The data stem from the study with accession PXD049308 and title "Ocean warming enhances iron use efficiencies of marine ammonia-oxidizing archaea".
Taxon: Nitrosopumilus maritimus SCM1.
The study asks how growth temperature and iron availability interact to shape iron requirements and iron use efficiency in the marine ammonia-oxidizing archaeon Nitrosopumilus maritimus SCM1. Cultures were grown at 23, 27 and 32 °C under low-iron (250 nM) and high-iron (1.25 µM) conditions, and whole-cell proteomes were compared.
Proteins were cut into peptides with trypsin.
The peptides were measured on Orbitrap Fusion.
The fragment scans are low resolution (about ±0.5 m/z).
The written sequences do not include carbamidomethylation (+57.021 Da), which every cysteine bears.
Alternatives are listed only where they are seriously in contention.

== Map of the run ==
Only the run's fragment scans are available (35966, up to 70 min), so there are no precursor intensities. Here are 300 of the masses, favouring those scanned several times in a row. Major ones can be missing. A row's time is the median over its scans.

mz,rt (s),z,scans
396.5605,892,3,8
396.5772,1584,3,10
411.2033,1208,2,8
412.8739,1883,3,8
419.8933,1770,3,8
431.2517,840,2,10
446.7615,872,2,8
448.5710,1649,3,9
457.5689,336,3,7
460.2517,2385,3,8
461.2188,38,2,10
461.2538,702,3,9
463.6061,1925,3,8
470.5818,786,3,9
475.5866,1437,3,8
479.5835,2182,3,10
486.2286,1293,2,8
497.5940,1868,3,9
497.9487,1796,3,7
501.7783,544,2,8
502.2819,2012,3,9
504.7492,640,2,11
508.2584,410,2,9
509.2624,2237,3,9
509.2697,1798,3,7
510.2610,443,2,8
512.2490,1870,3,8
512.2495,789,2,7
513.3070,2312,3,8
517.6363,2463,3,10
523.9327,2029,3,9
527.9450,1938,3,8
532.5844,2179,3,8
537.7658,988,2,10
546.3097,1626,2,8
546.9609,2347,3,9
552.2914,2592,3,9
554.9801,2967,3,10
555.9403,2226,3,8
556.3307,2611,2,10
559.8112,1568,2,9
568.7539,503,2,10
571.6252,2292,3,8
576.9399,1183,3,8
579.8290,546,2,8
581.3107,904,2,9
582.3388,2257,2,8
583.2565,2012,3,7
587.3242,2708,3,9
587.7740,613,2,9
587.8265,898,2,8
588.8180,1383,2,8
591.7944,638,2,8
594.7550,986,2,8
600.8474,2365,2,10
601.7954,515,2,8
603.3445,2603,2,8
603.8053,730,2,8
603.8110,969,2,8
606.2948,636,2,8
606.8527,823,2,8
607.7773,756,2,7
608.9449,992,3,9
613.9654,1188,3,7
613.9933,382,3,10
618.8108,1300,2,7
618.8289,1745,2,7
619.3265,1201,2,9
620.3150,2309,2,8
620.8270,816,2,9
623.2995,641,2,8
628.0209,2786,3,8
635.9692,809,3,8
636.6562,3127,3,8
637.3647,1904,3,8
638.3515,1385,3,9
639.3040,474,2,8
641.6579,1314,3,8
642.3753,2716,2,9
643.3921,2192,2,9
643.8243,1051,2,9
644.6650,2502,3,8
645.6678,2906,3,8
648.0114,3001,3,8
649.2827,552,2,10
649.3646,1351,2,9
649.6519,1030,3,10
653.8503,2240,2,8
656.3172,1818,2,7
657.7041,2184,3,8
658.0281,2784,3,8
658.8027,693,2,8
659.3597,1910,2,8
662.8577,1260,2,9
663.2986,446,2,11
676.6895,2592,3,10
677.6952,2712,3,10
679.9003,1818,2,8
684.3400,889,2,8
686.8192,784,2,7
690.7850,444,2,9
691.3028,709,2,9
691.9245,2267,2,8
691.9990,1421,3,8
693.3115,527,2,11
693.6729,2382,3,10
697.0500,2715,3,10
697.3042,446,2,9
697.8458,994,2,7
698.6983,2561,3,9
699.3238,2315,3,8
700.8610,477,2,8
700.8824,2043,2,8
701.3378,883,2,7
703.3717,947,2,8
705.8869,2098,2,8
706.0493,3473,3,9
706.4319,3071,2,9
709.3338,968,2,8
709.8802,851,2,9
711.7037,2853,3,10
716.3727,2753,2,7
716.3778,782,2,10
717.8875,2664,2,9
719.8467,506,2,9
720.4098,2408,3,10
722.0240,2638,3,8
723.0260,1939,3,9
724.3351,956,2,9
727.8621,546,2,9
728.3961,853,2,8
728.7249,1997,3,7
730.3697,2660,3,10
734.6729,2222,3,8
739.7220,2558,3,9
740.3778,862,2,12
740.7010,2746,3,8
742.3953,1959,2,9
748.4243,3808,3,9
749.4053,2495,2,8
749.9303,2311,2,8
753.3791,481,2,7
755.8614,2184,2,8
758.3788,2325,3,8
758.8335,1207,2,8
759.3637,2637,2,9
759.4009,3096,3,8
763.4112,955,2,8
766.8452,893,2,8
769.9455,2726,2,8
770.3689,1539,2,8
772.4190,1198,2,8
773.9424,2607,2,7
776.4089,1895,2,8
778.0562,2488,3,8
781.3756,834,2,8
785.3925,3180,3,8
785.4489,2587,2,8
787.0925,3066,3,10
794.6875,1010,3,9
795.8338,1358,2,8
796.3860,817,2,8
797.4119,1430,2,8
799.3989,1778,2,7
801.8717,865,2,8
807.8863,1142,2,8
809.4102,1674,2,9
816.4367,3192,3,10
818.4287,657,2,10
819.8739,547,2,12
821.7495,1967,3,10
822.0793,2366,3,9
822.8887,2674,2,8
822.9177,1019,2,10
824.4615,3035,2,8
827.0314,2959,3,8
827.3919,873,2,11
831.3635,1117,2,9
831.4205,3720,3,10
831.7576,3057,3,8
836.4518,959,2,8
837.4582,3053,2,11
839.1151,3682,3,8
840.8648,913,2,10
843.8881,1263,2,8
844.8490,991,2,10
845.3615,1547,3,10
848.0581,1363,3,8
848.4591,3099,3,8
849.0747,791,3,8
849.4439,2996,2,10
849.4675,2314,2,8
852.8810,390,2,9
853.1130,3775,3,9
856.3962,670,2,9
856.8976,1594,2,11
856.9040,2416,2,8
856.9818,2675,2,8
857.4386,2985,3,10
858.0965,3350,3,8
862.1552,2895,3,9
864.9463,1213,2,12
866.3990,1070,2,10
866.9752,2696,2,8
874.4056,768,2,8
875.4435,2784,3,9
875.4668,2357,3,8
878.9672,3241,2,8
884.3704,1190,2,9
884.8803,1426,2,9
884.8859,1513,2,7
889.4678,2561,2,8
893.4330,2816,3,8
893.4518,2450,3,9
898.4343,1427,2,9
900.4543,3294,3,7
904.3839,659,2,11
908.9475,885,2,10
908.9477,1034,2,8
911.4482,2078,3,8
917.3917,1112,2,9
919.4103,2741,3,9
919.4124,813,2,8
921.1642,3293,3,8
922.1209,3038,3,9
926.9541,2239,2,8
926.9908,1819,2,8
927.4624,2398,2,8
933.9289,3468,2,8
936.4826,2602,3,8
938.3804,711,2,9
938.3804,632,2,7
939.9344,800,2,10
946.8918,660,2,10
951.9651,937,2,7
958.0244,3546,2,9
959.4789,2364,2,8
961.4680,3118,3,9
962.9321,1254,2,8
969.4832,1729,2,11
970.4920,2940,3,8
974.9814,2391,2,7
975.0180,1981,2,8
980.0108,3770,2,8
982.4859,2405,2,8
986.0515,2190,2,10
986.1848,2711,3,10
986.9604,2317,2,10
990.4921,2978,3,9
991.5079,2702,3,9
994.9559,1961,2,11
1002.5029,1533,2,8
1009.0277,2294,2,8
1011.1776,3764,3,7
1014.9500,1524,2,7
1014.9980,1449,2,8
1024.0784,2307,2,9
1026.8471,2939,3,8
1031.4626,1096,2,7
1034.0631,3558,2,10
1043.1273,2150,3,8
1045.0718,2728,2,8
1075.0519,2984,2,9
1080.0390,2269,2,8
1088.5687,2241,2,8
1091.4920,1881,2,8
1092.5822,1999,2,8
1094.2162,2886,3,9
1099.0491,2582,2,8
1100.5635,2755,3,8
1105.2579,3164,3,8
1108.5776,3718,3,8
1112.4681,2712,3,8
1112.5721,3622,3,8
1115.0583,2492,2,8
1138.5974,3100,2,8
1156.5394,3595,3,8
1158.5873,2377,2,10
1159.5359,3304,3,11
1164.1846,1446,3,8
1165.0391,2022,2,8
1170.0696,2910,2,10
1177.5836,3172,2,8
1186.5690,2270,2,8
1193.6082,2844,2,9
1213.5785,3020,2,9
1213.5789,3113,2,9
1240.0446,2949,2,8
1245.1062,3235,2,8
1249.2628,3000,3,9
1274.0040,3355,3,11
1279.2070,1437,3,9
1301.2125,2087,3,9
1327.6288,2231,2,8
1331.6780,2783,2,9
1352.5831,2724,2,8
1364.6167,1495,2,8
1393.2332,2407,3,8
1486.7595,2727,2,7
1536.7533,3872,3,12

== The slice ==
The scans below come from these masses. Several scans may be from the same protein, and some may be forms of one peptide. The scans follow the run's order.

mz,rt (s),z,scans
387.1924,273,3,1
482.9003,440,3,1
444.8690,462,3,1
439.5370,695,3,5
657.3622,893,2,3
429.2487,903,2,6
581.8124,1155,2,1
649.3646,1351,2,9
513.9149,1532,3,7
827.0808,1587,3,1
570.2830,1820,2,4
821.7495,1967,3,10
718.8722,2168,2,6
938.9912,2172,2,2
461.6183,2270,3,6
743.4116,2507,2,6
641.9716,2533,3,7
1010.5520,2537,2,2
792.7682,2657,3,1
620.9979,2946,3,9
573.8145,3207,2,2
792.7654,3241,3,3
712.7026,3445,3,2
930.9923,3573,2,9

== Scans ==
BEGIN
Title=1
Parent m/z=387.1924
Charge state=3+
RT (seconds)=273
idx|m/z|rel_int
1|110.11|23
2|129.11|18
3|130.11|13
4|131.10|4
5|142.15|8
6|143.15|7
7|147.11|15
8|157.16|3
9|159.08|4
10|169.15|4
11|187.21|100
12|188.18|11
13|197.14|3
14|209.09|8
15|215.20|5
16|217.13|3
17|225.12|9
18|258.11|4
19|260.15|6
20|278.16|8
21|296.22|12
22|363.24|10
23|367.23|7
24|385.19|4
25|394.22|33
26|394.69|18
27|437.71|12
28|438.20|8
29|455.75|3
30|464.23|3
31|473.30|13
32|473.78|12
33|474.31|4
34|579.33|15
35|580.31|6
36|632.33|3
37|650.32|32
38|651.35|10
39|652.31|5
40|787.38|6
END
Peptide: TIASHASESEK (prob. 0.99)
Peak labels: 110.11 = imm H | 129.11 = y1-18 | 147.11 = y1 | 187.21 = a2 | 197.14 = b2-18 | 215.20 = b2 | 363.24 = y3 | 385.19 = y7-18^2 | 394.22 = y7^2 | 437.71 = y8^2 | 464.23 = y9-18^2 | 473.30 = y9^2 | 579.33 = y5 | 580.31 = y5 13C | 632.33 = y6-18 | 650.32 = y6 | 651.35 = y6 13C | 787.38 = y7

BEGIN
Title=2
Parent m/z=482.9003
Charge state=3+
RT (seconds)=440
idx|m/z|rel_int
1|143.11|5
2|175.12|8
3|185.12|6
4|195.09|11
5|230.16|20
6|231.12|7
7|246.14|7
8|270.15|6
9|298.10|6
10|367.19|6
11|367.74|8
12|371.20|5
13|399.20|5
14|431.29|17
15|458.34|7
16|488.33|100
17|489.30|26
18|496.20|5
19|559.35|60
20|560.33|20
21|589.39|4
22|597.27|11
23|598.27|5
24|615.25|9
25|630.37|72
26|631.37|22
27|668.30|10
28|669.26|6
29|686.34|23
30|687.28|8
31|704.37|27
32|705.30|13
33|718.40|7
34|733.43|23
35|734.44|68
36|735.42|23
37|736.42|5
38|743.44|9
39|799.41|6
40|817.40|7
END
Peptide: EGETDTAIAAGGQAR (prob. 0.99)
Peak labels: 175.12 = y1 | 246.14 = y2 | 298.10 = b3-18 | 399.20 = b4-18 | 431.29 = y4 | 458.34 = y10^2 | 488.33 = y5 | 489.30 = y5 13C | 559.35 = y6 | 560.33 = y6 13C | 615.25 = b6-18 | 630.37 = y7 | 631.37 = y7 13C | 686.34 = b7-18 | 687.28 = b7-18 13C | 704.37 = b7 | 705.30 = b7 13C | 743.44 = y8 | 799.41 = b8-18 | 817.40 = b8

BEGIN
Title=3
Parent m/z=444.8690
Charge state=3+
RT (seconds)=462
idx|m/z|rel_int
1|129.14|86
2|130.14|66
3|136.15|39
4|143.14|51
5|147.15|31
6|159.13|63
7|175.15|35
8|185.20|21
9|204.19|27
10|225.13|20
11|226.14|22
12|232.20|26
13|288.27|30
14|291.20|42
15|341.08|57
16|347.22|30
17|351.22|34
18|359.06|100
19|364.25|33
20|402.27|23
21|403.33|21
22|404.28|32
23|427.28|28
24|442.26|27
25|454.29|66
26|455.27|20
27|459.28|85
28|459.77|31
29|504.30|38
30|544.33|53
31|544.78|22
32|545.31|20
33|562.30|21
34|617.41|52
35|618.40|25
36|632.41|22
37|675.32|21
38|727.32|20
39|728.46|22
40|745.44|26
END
Peptide: KSENM(+15.99)SWYSGK (prob. 0.99)
Peak labels: 129.14 = y1-18 | 136.15 = imm Y | 147.15 = y1 | 159.13 = imm W | 204.19 = y2 | 291.20 = y3 | 347.22 = b6^2 | 364.25 = y6^2 | 442.26 = b4-17 | 454.29 = y4 | 455.27 = y4 13C | 459.28 = b4 | 675.32 = b6-18 | 727.32 = y6

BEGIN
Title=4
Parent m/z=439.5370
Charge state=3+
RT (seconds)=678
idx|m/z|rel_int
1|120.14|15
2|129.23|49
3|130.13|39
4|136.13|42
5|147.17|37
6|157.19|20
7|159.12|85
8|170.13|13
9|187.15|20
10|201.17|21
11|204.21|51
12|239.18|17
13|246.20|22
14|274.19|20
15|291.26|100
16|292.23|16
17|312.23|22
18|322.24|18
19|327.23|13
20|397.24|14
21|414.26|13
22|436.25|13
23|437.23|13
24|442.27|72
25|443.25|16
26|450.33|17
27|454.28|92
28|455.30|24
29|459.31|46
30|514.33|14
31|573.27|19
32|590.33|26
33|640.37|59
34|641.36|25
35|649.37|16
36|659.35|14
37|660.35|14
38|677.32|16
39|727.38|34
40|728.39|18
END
Relative to scan 3, this peptide measures about 16.00 Da lighter. Shared peaks include that scan's b4, y1, y2, y3, y4 and y6.
Peptide: KSENMSWYSGK (prob. 0.99)
Peak labels: 129.23 = y1-18 | 136.13 = imm Y | 147.17 = y1 | 159.12 = imm W | 187.15 = y2-17 | 204.21 = y2 | 274.19 = y3-17 | 291.26 = y3 | 327.23 = b3-18 | 436.25 = y4-18 | 442.27 = b4-17 | 443.25 = b4-17 13C | 454.28 = y4 | 455.30 = y4 13C | 459.31 = b4 | 590.33 = b5 | 640.37 = y5 | 641.36 = y5 13C | 659.35 = b6-18 | 677.32 = b6 | 727.38 = y6 | 728.39 = y6 13C

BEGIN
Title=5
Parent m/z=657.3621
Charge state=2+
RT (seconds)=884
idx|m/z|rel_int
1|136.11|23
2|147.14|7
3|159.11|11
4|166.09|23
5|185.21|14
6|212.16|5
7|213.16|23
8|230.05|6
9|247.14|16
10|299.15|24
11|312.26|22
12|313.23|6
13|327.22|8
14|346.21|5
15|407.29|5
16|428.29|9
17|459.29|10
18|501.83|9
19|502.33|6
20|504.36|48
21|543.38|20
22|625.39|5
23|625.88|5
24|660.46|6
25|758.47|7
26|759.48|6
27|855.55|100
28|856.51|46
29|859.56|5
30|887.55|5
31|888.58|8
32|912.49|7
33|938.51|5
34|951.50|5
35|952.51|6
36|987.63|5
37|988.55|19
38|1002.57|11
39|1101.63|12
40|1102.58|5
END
Peptide: IVVM(+15.99)PSGAPGEIK (prob. 0.99)
Peak labels: 147.14 = y1 | 185.21 = a2 | 213.16 = b2 | 312.26 = b3 | 327.22 = y7-18^2 | 428.29 = y4-18 or y9^2 | 459.29 = b4 | 501.83 = y10^2 | 543.38 = y5 | 625.39 = b6-18 | 758.47 = y8 | 855.55 = y9 | 856.51 = y9 13C | 1002.57 = y10 | 1101.63 = y11 | 1102.58 = y11 13C

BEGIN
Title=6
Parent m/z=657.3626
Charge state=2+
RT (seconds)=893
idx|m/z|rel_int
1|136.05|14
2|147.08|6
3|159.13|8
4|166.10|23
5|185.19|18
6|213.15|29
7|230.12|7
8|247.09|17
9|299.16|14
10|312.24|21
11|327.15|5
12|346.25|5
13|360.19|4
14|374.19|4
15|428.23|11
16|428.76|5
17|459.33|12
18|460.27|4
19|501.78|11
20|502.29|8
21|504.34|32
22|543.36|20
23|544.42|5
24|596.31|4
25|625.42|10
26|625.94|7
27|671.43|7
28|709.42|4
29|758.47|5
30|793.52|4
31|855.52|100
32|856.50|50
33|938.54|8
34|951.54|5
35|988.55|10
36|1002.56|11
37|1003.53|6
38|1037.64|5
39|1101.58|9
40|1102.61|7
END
Same precursor as scan 5 and at about the same time. Recurring here: that scan's b4, y1, y5, y8, y9, y10, y10^2 and y11.
Peptide: IVVM(+15.99)PSGAPGEIK (prob. 0.99)
Peak labels: 147.08 = y1 | 185.19 = a2 | 213.15 = b2 | 312.24 = b3 | 428.23 = y9^2 or y4-18 | 459.33 = b4 | 460.27 = b4 13C | 501.78 = y10^2 | 543.36 = y5 | 544.42 = y5 13C | 596.31 = y6-18 | 625.42 = b6-18 | 671.43 = y7 | 758.47 = y8 | 855.52 = y9 | 856.50 = y9 13C | 1002.56 = y10 | 1003.53 = y10 13C | 1101.58 = y11 | 1102.61 = y11 13C

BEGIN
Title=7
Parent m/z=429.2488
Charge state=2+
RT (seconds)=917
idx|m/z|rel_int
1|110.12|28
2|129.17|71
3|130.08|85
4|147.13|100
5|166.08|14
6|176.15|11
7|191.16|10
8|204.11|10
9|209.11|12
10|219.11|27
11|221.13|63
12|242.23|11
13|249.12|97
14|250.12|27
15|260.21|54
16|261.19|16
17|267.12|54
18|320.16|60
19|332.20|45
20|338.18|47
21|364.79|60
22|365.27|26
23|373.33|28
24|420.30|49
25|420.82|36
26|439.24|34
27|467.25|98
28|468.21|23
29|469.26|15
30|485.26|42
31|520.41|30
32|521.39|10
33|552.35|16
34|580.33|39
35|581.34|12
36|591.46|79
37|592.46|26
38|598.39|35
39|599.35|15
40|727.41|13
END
Peptide: EHAFLLK (prob. 0.99)
Peak labels: 110.12 = imm H | 129.17 = y1-18 | 147.13 = y1 | 242.23 = y2-18 | 249.12 = b2-18 | 260.21 = y2 | 267.12 = b2 | 320.16 = b3-18 | 338.18 = b3 | 364.79 = y6^2 | 373.33 = y3 | 420.30 = precursor-18^2 | 467.25 = b4-18 | 468.21 = b4-18 13C | 485.26 = b4 | 520.41 = y4 | 521.39 = y4 13C | 580.33 = b5-18 | 581.34 = b5-18 13C | 591.46 = y5 | 592.46 = y5 13C | 598.39 = b5 | 599.35 = b5 13C

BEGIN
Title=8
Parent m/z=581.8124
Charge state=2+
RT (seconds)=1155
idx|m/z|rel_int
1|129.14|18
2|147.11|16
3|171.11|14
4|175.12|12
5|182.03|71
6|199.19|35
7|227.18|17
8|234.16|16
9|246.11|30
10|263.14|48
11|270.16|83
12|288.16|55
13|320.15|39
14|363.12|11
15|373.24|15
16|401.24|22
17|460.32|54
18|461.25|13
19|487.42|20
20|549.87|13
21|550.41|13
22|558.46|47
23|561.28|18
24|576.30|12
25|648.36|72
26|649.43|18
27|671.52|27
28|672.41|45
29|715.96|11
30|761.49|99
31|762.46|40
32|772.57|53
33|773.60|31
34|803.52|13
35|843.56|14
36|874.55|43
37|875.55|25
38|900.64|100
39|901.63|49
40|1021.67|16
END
Peptide: DM(+15.99)GATIAAGIVK (prob. 0.99)
Peak labels: 129.14 = y1-18 | 147.11 = y1 | 246.11 = y2 | 263.14 = b2 | 320.15 = b3 | 363.12 = a4 | 373.24 = b4-18 | 487.42 = y5 | 558.46 = y6 | 671.52 = y7 | 772.57 = y8 | 773.60 = y8 13C | 843.56 = y9 | 900.64 = y10 | 901.63 = y10 13C

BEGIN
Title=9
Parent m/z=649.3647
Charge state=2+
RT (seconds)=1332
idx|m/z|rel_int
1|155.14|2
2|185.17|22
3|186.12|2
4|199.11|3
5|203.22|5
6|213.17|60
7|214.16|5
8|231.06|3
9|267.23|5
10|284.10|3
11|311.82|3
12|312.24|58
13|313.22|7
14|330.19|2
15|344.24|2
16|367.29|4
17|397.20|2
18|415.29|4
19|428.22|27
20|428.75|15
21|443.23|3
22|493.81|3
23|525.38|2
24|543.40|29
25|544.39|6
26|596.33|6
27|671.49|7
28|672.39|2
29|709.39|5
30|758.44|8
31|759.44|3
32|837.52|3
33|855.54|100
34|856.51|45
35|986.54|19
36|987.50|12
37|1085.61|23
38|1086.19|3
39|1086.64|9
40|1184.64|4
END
Compared with scan 5, this peptide measures about 15.99 Da lighter. Shared peaks include that scan's b2, b3, y5, y8 and y9. Moved by the same mass, divided by the ion's charge: that scan's b4 to 443.23, y10 to 986.54, y10^2 to 493.81, y11 to 1085.61.
Peptide: IVVMPSGAPGEIK (prob. 0.99)
Peak labels: 185.17 = a2 | 213.17 = b2 | 312.24 = b3 | 415.29 = a4 | 428.22 = y9^2 or y4-18 | 443.23 = b4 | 493.81 = y10^2 | 525.38 = y5-18 | 543.40 = y5 | 544.39 = y5 13C | 596.33 = y6-18 | 671.49 = y7 | 672.39 = y7 13C | 758.44 = y8 | 759.44 = y8 13C | 837.52 = y9-18 | 855.54 = y9 | 856.51 = y9 13C | 986.54 = y10 | 987.50 = y10 13C | 1085.61 = y11 | 1184.64 = y12

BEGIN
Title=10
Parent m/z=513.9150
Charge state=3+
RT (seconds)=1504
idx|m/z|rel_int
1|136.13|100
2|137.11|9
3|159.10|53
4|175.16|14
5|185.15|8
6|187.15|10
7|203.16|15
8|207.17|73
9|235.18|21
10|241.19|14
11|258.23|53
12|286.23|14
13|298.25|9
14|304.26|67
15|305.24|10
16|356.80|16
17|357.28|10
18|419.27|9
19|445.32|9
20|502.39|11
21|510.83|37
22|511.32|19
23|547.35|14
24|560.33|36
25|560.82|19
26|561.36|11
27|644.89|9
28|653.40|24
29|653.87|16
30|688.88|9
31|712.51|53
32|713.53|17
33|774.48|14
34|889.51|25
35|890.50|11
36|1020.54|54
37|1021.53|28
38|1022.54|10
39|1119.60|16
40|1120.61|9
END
Peptide: YAWVMDNIKDER (prob. 0.99)
Peak labels: 136.13 = imm Y | 159.10 = imm W | 175.16 = y1 | 207.17 = a2 | 235.18 = b2 | 286.23 = y2-18 | 304.26 = y2 | 419.27 = y3 | 445.32 = y7^2 | 510.83 = y8^2 | 547.35 = y4 | 560.33 = y9^2 | 653.40 = y10^2 | 688.88 = y11^2 | 774.48 = y6 | 889.51 = y7 | 890.50 = y7 13C | 1020.54 = y8 | 1021.53 = y8 13C | 1119.60 = y9 | 1120.61 = y9 13C

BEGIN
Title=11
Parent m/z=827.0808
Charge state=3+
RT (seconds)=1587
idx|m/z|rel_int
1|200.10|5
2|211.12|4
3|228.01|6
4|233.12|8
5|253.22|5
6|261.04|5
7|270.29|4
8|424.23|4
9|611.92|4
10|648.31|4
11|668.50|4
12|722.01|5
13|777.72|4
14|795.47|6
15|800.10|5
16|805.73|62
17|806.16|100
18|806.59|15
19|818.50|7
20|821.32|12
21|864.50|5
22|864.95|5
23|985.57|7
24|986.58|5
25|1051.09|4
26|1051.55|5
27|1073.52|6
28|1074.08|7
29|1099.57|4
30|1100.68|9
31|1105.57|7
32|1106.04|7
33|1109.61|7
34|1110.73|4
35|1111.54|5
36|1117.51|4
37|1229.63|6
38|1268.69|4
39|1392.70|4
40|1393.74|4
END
Peptide: IRPVRPTCIETFQEFPEM(+15.99)GR (prob. 0.90)
Peak labels: 253.22 = b2-17 | 270.29 = b2 | 611.92 = b10^2 | 800.10 = b13^2 | 1051.09 = b17^2 | 1105.57 = y18^2

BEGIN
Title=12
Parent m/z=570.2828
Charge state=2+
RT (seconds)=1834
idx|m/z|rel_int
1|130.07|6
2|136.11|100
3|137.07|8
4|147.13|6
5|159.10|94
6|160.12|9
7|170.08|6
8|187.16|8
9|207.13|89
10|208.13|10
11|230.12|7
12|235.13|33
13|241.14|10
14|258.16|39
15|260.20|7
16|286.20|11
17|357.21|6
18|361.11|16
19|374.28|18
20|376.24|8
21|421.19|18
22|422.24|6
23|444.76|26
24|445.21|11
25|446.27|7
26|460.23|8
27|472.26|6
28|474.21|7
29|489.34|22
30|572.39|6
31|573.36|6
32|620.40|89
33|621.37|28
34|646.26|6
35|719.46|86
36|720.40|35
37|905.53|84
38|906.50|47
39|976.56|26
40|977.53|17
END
Compared with scan 10, the neutral mass is about 400.17 Da lighter. Shared peaks include scan 10's b2. Moved by the same mass: scan 10's y4 to 147.13 (y1 here), y6 to 374.28 (y3 here), y7 to 489.34 (y4 here), y8 to 620.40 (y5 here), y9 to 719.46 (y6 here).
Peptide: YAWVMDNIK (prob. 0.99)
Peak labels: 130.07 = y1-17 | 147.13 = y1 | 159.10 = imm W | 207.13 = a2 | 235.13 = b2 | 260.20 = y2 | 357.21 = y3-17 | 374.28 = y3 | 421.19 = b3 | 422.24 = b3 13C | 472.26 = y4-17 | 489.34 = y4 | 620.40 = y5 | 621.37 = y5 13C | 719.46 = y6 | 720.40 = y6 13C | 905.53 = y7 | 906.50 = y7 13C | 976.56 = y8 | 977.53 = y8 13C

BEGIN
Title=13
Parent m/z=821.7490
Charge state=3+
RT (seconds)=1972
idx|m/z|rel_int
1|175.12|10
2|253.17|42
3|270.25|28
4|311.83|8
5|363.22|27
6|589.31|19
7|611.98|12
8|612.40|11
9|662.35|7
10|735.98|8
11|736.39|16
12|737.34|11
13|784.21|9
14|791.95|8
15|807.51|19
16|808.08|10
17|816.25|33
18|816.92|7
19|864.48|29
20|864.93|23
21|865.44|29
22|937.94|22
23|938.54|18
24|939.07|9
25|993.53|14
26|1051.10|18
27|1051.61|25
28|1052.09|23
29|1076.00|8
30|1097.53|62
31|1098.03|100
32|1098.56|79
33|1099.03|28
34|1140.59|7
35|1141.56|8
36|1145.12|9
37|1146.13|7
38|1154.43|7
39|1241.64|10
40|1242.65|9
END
Compared with scan 11, the neutral mass is about 16.00 Da lighter. Shared peaks include scan 11's b2, b10^2 and b17^2. Moved by the same mass, divided by the ion's charge: that scan's y18^2 to 1097.53.
Peptide: IRPVRPTCIETFQEFPEMGR (prob. 0.99)
Peak labels: 175.12 = y1 | 253.17 = b2-17 | 270.25 = b2 | 311.83 = b5^2 | 363.22 = y3 | 589.31 = y5 | 611.98 = b10^2 | 662.35 = b11^2 | 735.98 = b12^2 | 736.39 = y6 | 784.21 = y19^3 | 864.48 = b14^2 | 865.44 = y7 | 937.94 = b15^2 | 993.53 = y8 | 1051.10 = b17^2 | 1097.53 = y18^2 | 1140.59 = y9 | 1145.12 = b19^2 | 1241.64 = y10 | 1242.65 = y10 13C

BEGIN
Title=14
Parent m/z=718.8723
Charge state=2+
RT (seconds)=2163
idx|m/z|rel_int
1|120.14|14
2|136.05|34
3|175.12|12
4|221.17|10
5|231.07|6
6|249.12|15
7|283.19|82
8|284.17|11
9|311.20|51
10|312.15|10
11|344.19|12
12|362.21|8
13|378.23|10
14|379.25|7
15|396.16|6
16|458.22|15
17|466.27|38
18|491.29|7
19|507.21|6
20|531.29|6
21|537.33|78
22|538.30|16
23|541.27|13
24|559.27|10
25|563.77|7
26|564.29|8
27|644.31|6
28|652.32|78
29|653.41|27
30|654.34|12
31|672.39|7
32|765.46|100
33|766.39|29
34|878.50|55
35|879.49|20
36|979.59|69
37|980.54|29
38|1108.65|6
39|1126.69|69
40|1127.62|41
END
Peptide: YFFTLIDAPGHR (prob. 0.99)
Peak labels: 120.14 = imm F | 175.12 = y1 | 283.19 = a2 | 311.20 = b2 | 312.15 = y2 | 458.22 = b3 | 466.27 = y4 | 531.29 = a4 | 537.33 = y5 | 538.30 = y5 13C | 541.27 = b4-18 | 559.27 = b4 | 564.29 = y10^2 | 644.31 = a5 | 652.32 = y6 | 653.41 = y6 13C | 672.39 = b5 | 765.46 = y7 | 766.39 = y7 13C | 878.50 = y8 | 879.49 = y8 13C | 979.59 = y9 | 980.54 = y9 13C | 1108.65 = y10-18 | 1126.69 = y10 | 1127.62 = y10 13C

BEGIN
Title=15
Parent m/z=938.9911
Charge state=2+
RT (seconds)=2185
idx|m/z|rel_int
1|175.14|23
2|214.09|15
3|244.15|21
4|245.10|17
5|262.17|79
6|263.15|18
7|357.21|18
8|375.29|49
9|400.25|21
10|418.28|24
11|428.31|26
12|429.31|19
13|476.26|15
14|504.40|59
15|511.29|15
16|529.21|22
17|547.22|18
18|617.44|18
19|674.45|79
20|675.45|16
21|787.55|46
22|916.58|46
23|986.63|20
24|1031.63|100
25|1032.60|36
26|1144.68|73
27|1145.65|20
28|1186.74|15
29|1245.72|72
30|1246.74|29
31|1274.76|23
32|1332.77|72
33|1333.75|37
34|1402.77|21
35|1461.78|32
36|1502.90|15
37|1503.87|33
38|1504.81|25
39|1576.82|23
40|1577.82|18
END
Peptide: NM(+15.99)ITGASEADAAVLVLSAK (prob. 0.90)
Peak labels: 244.15 = b2-18 | 262.17 = b2 | 357.21 = b3-18 | 375.29 = b3 | 400.25 = y4-18 | 418.28 = y4 | 476.26 = b4 | 529.21 = y11^2 | 674.45 = b7-17 | 675.45 = b7-17 13C | 986.63 = y10 | 1186.74 = y12 | 1502.90 = y16

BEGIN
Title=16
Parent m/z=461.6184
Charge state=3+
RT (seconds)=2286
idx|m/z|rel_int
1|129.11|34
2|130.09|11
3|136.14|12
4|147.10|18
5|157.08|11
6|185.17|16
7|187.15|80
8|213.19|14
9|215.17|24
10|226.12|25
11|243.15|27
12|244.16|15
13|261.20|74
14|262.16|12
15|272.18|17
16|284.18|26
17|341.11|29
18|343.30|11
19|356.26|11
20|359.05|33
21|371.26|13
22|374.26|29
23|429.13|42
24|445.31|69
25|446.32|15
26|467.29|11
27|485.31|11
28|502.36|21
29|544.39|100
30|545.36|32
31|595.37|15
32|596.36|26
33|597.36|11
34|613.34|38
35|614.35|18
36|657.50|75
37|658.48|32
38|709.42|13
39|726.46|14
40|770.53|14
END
Peptide: TLGVNQLIVAINK (prob. 0.99)
Peak labels: 129.11 = y1-18 | 147.10 = y1 | 187.15 = a2 | 215.17 = b2 | 243.15 = y2-18 or b5^2 | 261.20 = y2 | 272.18 = b3 | 343.30 = a4 | 356.26 = y3-18 | 371.26 = b4 | 374.26 = y3 | 445.31 = y4 | 446.32 = y4 13C | 467.29 = b5-18 | 485.31 = b5 | 544.39 = y5 | 545.36 = y5 13C | 595.37 = b6-18 | 596.36 = b6-17 | 597.36 = b6-17 13C | 613.34 = b6 | 614.35 = b6 13C | 657.50 = y6 | 658.48 = y6 13C | 709.42 = b7-17 | 726.46 = b7 | 770.53 = y7

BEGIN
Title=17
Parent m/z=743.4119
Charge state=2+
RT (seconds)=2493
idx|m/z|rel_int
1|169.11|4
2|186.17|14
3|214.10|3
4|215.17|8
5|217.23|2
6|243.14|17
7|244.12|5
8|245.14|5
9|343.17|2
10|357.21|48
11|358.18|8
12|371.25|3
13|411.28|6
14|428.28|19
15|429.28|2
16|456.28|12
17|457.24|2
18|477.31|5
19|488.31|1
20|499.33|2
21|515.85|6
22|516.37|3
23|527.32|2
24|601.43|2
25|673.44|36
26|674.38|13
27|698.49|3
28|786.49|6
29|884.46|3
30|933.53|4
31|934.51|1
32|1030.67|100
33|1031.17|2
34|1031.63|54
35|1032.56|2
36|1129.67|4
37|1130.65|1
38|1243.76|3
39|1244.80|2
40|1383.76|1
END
Peptide: LENVPFIPVSGWK (prob. 0.99)
Peak labels: 215.17 = a2 | 243.14 = b2 | 357.21 = b3 | 358.18 = b3 13C | 428.28 = a4 | 456.28 = b4 | 457.24 = b4 13C | 477.31 = y4 | 515.85 = y9^2 | 673.44 = y6 | 674.38 = y6 13C | 786.49 = y7 | 933.53 = y8 | 934.51 = y8 13C | 1030.67 = y9 | 1129.67 = y10 | 1130.65 = y10 13C | 1243.76 = y11 | 1244.80 = y11 13C

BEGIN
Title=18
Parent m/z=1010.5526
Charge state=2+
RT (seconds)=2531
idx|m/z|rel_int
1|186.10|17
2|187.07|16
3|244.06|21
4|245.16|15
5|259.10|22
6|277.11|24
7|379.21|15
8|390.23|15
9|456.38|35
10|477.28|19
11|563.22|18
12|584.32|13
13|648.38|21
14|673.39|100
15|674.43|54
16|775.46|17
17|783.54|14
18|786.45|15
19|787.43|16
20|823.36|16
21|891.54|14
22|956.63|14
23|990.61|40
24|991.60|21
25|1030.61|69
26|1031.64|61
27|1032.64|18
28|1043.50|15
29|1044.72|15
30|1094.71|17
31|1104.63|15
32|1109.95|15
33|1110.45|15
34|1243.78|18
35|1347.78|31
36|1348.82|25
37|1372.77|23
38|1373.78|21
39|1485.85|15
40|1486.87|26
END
Against scan 17, this peptide measures about 534.28 Da heavier. Recurring here: that scan's y4, y6, y7, y9 and y11. Moved by the same mass: that scan's b3 to 891.54 (b8 here), b4 to 990.61 (b9 here).
Peptide: SVGYKLENVPFIPVSGWK (prob. 0.99)
Peak labels: 244.06 = b3 | 379.21 = a4 | 390.23 = y3 | 477.28 = y4 | 648.38 = b6 | 673.39 = y6 | 674.43 = y6 13C | 786.45 = y7 | 891.54 = b8 | 990.61 = b9 | 991.60 = b9 13C | 1030.61 = y9 | 1243.78 = y11 | 1347.78 = b12 | 1348.82 = b12 13C | 1372.77 = y12 | 1373.78 = y12 13C | 1485.85 = y13

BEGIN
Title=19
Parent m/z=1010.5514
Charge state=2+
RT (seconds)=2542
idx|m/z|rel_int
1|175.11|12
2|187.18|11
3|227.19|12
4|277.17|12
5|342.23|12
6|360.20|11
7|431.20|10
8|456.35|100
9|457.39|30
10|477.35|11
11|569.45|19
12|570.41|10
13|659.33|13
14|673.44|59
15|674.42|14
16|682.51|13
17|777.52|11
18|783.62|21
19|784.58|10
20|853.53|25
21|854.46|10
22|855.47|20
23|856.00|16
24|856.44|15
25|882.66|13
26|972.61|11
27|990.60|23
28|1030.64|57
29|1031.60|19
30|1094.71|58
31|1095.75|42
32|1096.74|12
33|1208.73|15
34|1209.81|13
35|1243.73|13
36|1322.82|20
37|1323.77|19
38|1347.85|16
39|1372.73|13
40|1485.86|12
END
Same precursor as scan 18 and at about the same time. Recurring here: scan 18's b9, b12, y4, y6, y9, y11, y12 and y13.
Peptide: SVGYKLENVPFIPVSGWK (prob. 0.90)
Peak labels: 187.18 = b2 | 227.19 = b3-17 | 477.35 = y4 | 673.44 = y6 | 674.42 = y6 13C | 777.52 = b7 | 972.61 = b9-18 | 990.60 = b9 | 1030.64 = y9 | 1031.60 = y9 13C | 1243.73 = y11 | 1347.85 = b12 | 1372.73 = y12 | 1485.86 = y13

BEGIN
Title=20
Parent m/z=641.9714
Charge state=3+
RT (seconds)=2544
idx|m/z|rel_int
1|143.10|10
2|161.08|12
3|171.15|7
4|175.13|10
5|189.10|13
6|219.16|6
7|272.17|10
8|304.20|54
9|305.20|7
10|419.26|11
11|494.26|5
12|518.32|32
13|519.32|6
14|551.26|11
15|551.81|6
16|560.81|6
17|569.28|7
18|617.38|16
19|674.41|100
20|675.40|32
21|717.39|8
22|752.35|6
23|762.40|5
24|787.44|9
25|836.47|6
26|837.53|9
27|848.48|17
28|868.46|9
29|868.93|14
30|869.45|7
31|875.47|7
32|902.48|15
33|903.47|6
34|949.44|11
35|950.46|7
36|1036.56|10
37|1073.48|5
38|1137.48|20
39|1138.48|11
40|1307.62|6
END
Peptide: STTMGHFLM(+15.99)DLGVVDER (prob. 0.98)
Peak labels: 161.08 = a2 | 171.15 = b2-18 | 175.13 = y1 | 189.10 = b2 | 272.17 = b3-18 | 304.20 = y2 | 419.26 = y3 | 518.32 = y4 | 519.32 = y4 13C | 569.28 = b10^2 | 617.38 = y5 | 674.41 = y6 | 675.40 = y6 13C | 752.35 = y13^2 | 762.40 = b7 | 787.44 = y7 | 868.46 = y15^2 | 902.48 = y8 | 903.47 = y8 13C | 1137.48 = b10 | 1138.48 = b10 13C | 1307.62 = b12

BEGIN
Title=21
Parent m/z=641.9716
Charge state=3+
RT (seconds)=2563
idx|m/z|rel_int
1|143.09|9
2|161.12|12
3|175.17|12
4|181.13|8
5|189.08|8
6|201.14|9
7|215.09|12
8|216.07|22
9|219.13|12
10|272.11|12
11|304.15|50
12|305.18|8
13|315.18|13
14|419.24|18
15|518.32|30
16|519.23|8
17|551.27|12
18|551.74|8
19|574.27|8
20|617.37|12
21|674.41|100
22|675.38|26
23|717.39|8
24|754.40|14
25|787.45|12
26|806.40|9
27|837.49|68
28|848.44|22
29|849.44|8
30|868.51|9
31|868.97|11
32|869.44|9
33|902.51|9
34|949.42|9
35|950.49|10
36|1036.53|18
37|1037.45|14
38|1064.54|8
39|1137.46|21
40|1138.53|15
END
Same precursor as scan 20 and at about the same time. A modification may sit on another residue here, which would move the fragments between the two sites. Recurring here: that scan's y2, y3, y4, y5, y6, y7, y8 and y15^2.
Peptide: STTM(+15.99)GHFLMDLGVVDER (prob. 0.50); STTMGHFLM(+15.99)DLGVVDER (prob. 0.45)
The doubt is over which residue is modified.
Peak labels for the first candidate: 161.12 = a2 | 175.17 = y1 | 189.08 = b2 | 219.13 = b4^2 | 272.11 = b3-18 | 304.15 = y2 | 419.24 = y3 | 518.32 = y4 | 519.23 = y4 13C | 574.27 = y10^2 | 617.37 = y5 | 674.41 = y6 | 675.38 = y6 13C | 787.45 = y7 | 868.51 = y15^2 | 902.51 = y8 | 1137.46 = b10 | 1138.53 = b10 13C

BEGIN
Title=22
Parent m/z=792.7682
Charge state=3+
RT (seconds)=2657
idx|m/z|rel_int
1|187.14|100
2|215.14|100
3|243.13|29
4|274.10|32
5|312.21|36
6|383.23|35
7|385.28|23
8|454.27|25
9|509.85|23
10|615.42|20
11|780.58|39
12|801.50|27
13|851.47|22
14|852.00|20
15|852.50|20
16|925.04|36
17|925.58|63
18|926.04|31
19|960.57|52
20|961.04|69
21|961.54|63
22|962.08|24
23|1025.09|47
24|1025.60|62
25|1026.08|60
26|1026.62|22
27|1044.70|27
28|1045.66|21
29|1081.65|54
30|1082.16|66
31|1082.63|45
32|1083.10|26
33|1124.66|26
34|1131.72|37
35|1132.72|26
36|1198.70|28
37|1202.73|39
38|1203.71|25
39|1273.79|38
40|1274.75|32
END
Peptide: TLLEAFDDFTVSEKPIGKPLR (prob. 0.90)
Peak labels: 187.14 = a2 | 215.14 = b2 | 385.28 = y3 | 780.58 = y7 | 851.47 = y15^2 | 925.04 = y16^2 | 960.57 = y17^2 | 1025.09 = y18^2 | 1081.65 = y19^2 | 1124.66 = y10

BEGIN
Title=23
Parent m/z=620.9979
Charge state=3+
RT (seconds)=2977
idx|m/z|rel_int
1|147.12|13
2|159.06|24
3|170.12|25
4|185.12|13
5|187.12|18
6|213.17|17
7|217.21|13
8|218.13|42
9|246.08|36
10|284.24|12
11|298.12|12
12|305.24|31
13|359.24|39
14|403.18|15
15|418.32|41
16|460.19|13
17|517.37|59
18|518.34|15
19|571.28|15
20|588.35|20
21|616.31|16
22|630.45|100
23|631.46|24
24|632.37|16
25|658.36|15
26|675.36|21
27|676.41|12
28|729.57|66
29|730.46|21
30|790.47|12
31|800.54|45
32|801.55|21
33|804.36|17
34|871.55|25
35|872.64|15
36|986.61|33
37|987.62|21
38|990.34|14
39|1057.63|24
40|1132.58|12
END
Against scan 15, this peptide measures about 16.00 Da lighter. The peaks in common include scan 15's y4 and y10. Shifted by that mass: scan 15's b2 to 246.08, b3 to 359.24, b4 to 460.19.
Peptide: NMITGASEADAAVLVLSAK (prob. 0.99)
Peak labels: 147.12 = y1 | 218.13 = y2 or a2 | 246.08 = b2 | 305.24 = y3 | 359.24 = b3 | 418.32 = y4 | 460.19 = b4 | 517.37 = y5 | 518.34 = y5 13C | 571.28 = b6-17 | 588.35 = b6 | 616.31 = b13^2 | 630.45 = y6 | 631.46 = y6 13C | 658.36 = b7-17 | 675.36 = b7 | 676.41 = b7 13C | 729.57 = y7 | 730.46 = y7 13C | 800.54 = y8 | 801.55 = y8 13C | 804.36 = b8 | 871.55 = y9 | 872.64 = y9 13C | 986.61 = y10 | 987.62 = y10 13C | 990.34 = b10 | 1057.63 = y11 | 1132.58 = b12

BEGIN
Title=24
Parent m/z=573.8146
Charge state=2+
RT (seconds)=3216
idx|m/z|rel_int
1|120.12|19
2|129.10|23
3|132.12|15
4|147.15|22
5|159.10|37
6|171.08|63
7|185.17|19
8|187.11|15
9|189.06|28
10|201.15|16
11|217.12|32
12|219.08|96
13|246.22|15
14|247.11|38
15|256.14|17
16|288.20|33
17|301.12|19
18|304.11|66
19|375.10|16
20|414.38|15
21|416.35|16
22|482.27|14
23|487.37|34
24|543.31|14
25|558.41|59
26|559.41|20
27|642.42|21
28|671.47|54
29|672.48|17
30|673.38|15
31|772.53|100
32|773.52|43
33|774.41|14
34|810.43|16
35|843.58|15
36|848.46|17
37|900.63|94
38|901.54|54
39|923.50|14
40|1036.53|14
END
Compared with scan 8, the neutral mass is about 16.00 Da lighter. Shared peaks include scan 8's y1, y2, y5, y6, y7, y8, y9 and y10. Shifted by that mass: scan 8's b2 to 247.11, b3 to 304.11.
Peptide: DMGATIAAGIVK (prob. 0.99)
Peak labels: 129.10 = y1-18 | 147.15 = y1 | 219.08 = a2 | 246.22 = y2 | 247.11 = b2 | 304.11 = b3 | 375.10 = b4 | 416.35 = y4 | 487.37 = y5 | 558.41 = y6 | 559.41 = y6 13C | 642.42 = b7-18 | 671.47 = y7 | 672.48 = y7 13C | 772.53 = y8 | 773.52 = y8 13C | 843.58 = y9 | 900.63 = y10

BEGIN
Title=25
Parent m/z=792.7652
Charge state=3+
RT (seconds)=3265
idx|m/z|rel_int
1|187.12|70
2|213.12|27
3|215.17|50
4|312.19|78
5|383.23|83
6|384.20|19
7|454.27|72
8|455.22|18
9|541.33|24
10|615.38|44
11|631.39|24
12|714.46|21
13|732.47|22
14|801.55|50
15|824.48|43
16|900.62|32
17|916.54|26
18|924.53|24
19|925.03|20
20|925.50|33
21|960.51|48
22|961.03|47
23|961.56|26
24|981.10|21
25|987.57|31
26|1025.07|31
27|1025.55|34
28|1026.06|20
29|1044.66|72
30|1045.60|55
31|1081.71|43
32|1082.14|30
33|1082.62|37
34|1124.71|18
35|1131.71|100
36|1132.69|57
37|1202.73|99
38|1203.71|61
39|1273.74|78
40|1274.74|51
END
The same precursor as scan 22, but 10 min later. The peaks in common include that scan's b2, y10, y16^2, y17^2, y18^2 and y19^2.
Peptide: TLLEAFDDFTVSEKPIGKPLR (prob. 0.90)
Peak labels: 187.12 = a2 | 215.17 = b2 | 925.03 = y16^2 | 960.51 = y17^2 | 1025.07 = y18^2 | 1081.71 = y19^2 | 1124.71 = y10

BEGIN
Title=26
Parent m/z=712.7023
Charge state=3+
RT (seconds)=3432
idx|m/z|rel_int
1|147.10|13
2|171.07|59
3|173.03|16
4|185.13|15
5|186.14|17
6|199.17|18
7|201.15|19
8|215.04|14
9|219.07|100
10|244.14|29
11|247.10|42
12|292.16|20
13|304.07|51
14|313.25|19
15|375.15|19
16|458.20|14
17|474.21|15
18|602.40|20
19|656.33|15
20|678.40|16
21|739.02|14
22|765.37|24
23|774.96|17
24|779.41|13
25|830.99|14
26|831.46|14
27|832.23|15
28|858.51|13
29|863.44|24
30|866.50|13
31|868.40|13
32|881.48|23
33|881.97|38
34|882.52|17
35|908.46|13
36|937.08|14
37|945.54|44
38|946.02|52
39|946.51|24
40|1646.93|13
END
Relative to scan 24, the neutral mass is about 989.47 Da heavier. Shared peaks include that scan's b2, b3 and b4.
Peptide: DMGATIAAGIVKEITEEYKP (prob. 0.90)
Peak labels: 219.07 = a2 | 244.14 = y2 | 247.10 = b2 | 304.07 = b3 | 375.15 = b4 | 458.20 = b5-18 | 739.02 = y13^2 | 765.37 = y14-18^2 | 830.99 = y15^2 | 881.97 = y16^2 | 908.46 = y17-17^2 or y17-18^2 | 945.54 = y18^2

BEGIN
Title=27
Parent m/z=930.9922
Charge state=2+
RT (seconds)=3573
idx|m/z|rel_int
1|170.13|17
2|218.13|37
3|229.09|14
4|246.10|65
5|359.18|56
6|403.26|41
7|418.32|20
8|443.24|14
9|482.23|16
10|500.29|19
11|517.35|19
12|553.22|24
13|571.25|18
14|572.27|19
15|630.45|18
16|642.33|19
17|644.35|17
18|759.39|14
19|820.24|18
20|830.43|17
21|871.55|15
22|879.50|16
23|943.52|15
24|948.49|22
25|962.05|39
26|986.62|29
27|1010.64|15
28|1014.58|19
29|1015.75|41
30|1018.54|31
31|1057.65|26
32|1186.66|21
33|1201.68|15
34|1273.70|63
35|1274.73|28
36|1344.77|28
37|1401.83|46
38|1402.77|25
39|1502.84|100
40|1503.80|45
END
The same neutral mass as scan 23, at another charge, but 10 min later. The peaks in common include scan 23's b2, b3, y4, y6, y9, y10 and y11.
Peptide: NMITGASEADAAVLVLSAK (prob. 0.99)
Peak labels: 218.13 = y2 or a2 | 229.09 = b2-17 | 246.10 = b2 | 359.18 = b3 | 418.32 = y4 | 443.24 = b4-17 | 500.29 = b5-17 or y5-17 | 517.35 = y5 or b5 | 571.25 = b6-17 | 630.45 = y6 | 871.55 = y9 | 986.62 = y10 | 1057.65 = y11 | 1186.66 = y12 | 1273.70 = y13 | 1274.73 = y13 13C | 1344.77 = y14 | 1401.83 = y15 | 1402.77 = y15 13C | 1502.84 = y16 | 1503.80 = y16 13C

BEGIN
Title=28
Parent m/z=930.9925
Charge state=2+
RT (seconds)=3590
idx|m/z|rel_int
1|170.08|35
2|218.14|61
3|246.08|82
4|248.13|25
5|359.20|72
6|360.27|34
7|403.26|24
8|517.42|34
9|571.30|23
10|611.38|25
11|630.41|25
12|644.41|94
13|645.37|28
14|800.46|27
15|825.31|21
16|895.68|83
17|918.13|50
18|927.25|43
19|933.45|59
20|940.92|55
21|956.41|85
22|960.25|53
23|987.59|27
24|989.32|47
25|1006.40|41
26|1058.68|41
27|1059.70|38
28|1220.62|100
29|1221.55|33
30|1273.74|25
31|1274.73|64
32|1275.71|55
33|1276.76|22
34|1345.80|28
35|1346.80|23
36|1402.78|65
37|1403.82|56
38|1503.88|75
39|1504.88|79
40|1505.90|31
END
The same precursor as scan 27 and at about the same time. The peaks in common include scan 27's b2, b3, y6 and y13.
Peptide: NMITGASEADAAVLVLSAK (prob. 0.90)
Peak labels: 218.14 = y2 or a2 | 246.08 = b2 | 359.20 = b3 | 517.42 = y5 | 571.30 = b6-17 | 630.41 = y6 | 800.46 = y8 | 1273.74 = y13

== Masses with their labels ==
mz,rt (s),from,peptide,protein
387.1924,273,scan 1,TIASHASESEK,tuf
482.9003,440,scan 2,EGETDTAIAAGGQAR,tuf
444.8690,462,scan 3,KSENM(+15.99)SWYSGK,tuf
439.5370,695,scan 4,KSENMSWYSGK,tuf
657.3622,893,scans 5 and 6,IVVM(+15.99)PSGAPGEIK,tuf
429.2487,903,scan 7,EHAFLLK,tuf
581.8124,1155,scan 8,DM(+15.99)GATIAAGIVK,tuf
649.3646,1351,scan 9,IVVMPSGAPGEIK,tuf
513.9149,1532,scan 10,YAWVMDNIKDER,tuf
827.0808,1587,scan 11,IRPVRPTCIETFQEFPEM(+15.99)GR,tuf
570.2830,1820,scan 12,YAWVMDNIK,tuf
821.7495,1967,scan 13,IRPVRPTCIETFQEFPEMGR,tuf
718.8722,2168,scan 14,YFFTLIDAPGHR,tuf
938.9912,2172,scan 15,NM(+15.99)ITGASEADAAVLVLSAK,tuf
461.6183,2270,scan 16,TLGVNQLIVAINK,tuf
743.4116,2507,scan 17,LENVPFIPVSGWK,tuf
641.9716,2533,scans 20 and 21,STTMGHFLM(+15.99)DLGVVDER,tuf
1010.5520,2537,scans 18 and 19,SVGYKLENVPFIPVSGWK,tuf
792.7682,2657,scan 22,TLLEAFDDFTVSEKPIGKPLR,tuf
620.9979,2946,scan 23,NMITGASEADAAVLVLSAK,tuf
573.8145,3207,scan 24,DMGATIAAGIVK,tuf
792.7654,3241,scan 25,TLLEAFDDFTVSEKPIGKPLR,tuf
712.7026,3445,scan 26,DMGATIAAGIVKEITEEYKP,tuf
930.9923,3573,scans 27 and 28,NMITGASEADAAVLVLSAK,tuf

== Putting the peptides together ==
- Scans 1, 2, 3, 4, 5, 6, 7, 8, 9, 10, 11, 12, 13, 14, 15, 16, 17, 18, 19, 20, 21, 22, 23, 24, 25, 26, 27 and 28: 17 peptides of Elongation factor 1-alpha (tuf, A9A3J8). These scans cover residues 20-47, 56-67, 85-96, 101-154, 178-195, 202-233, 264-276, 389-408 and 413-432 of its 432 residues.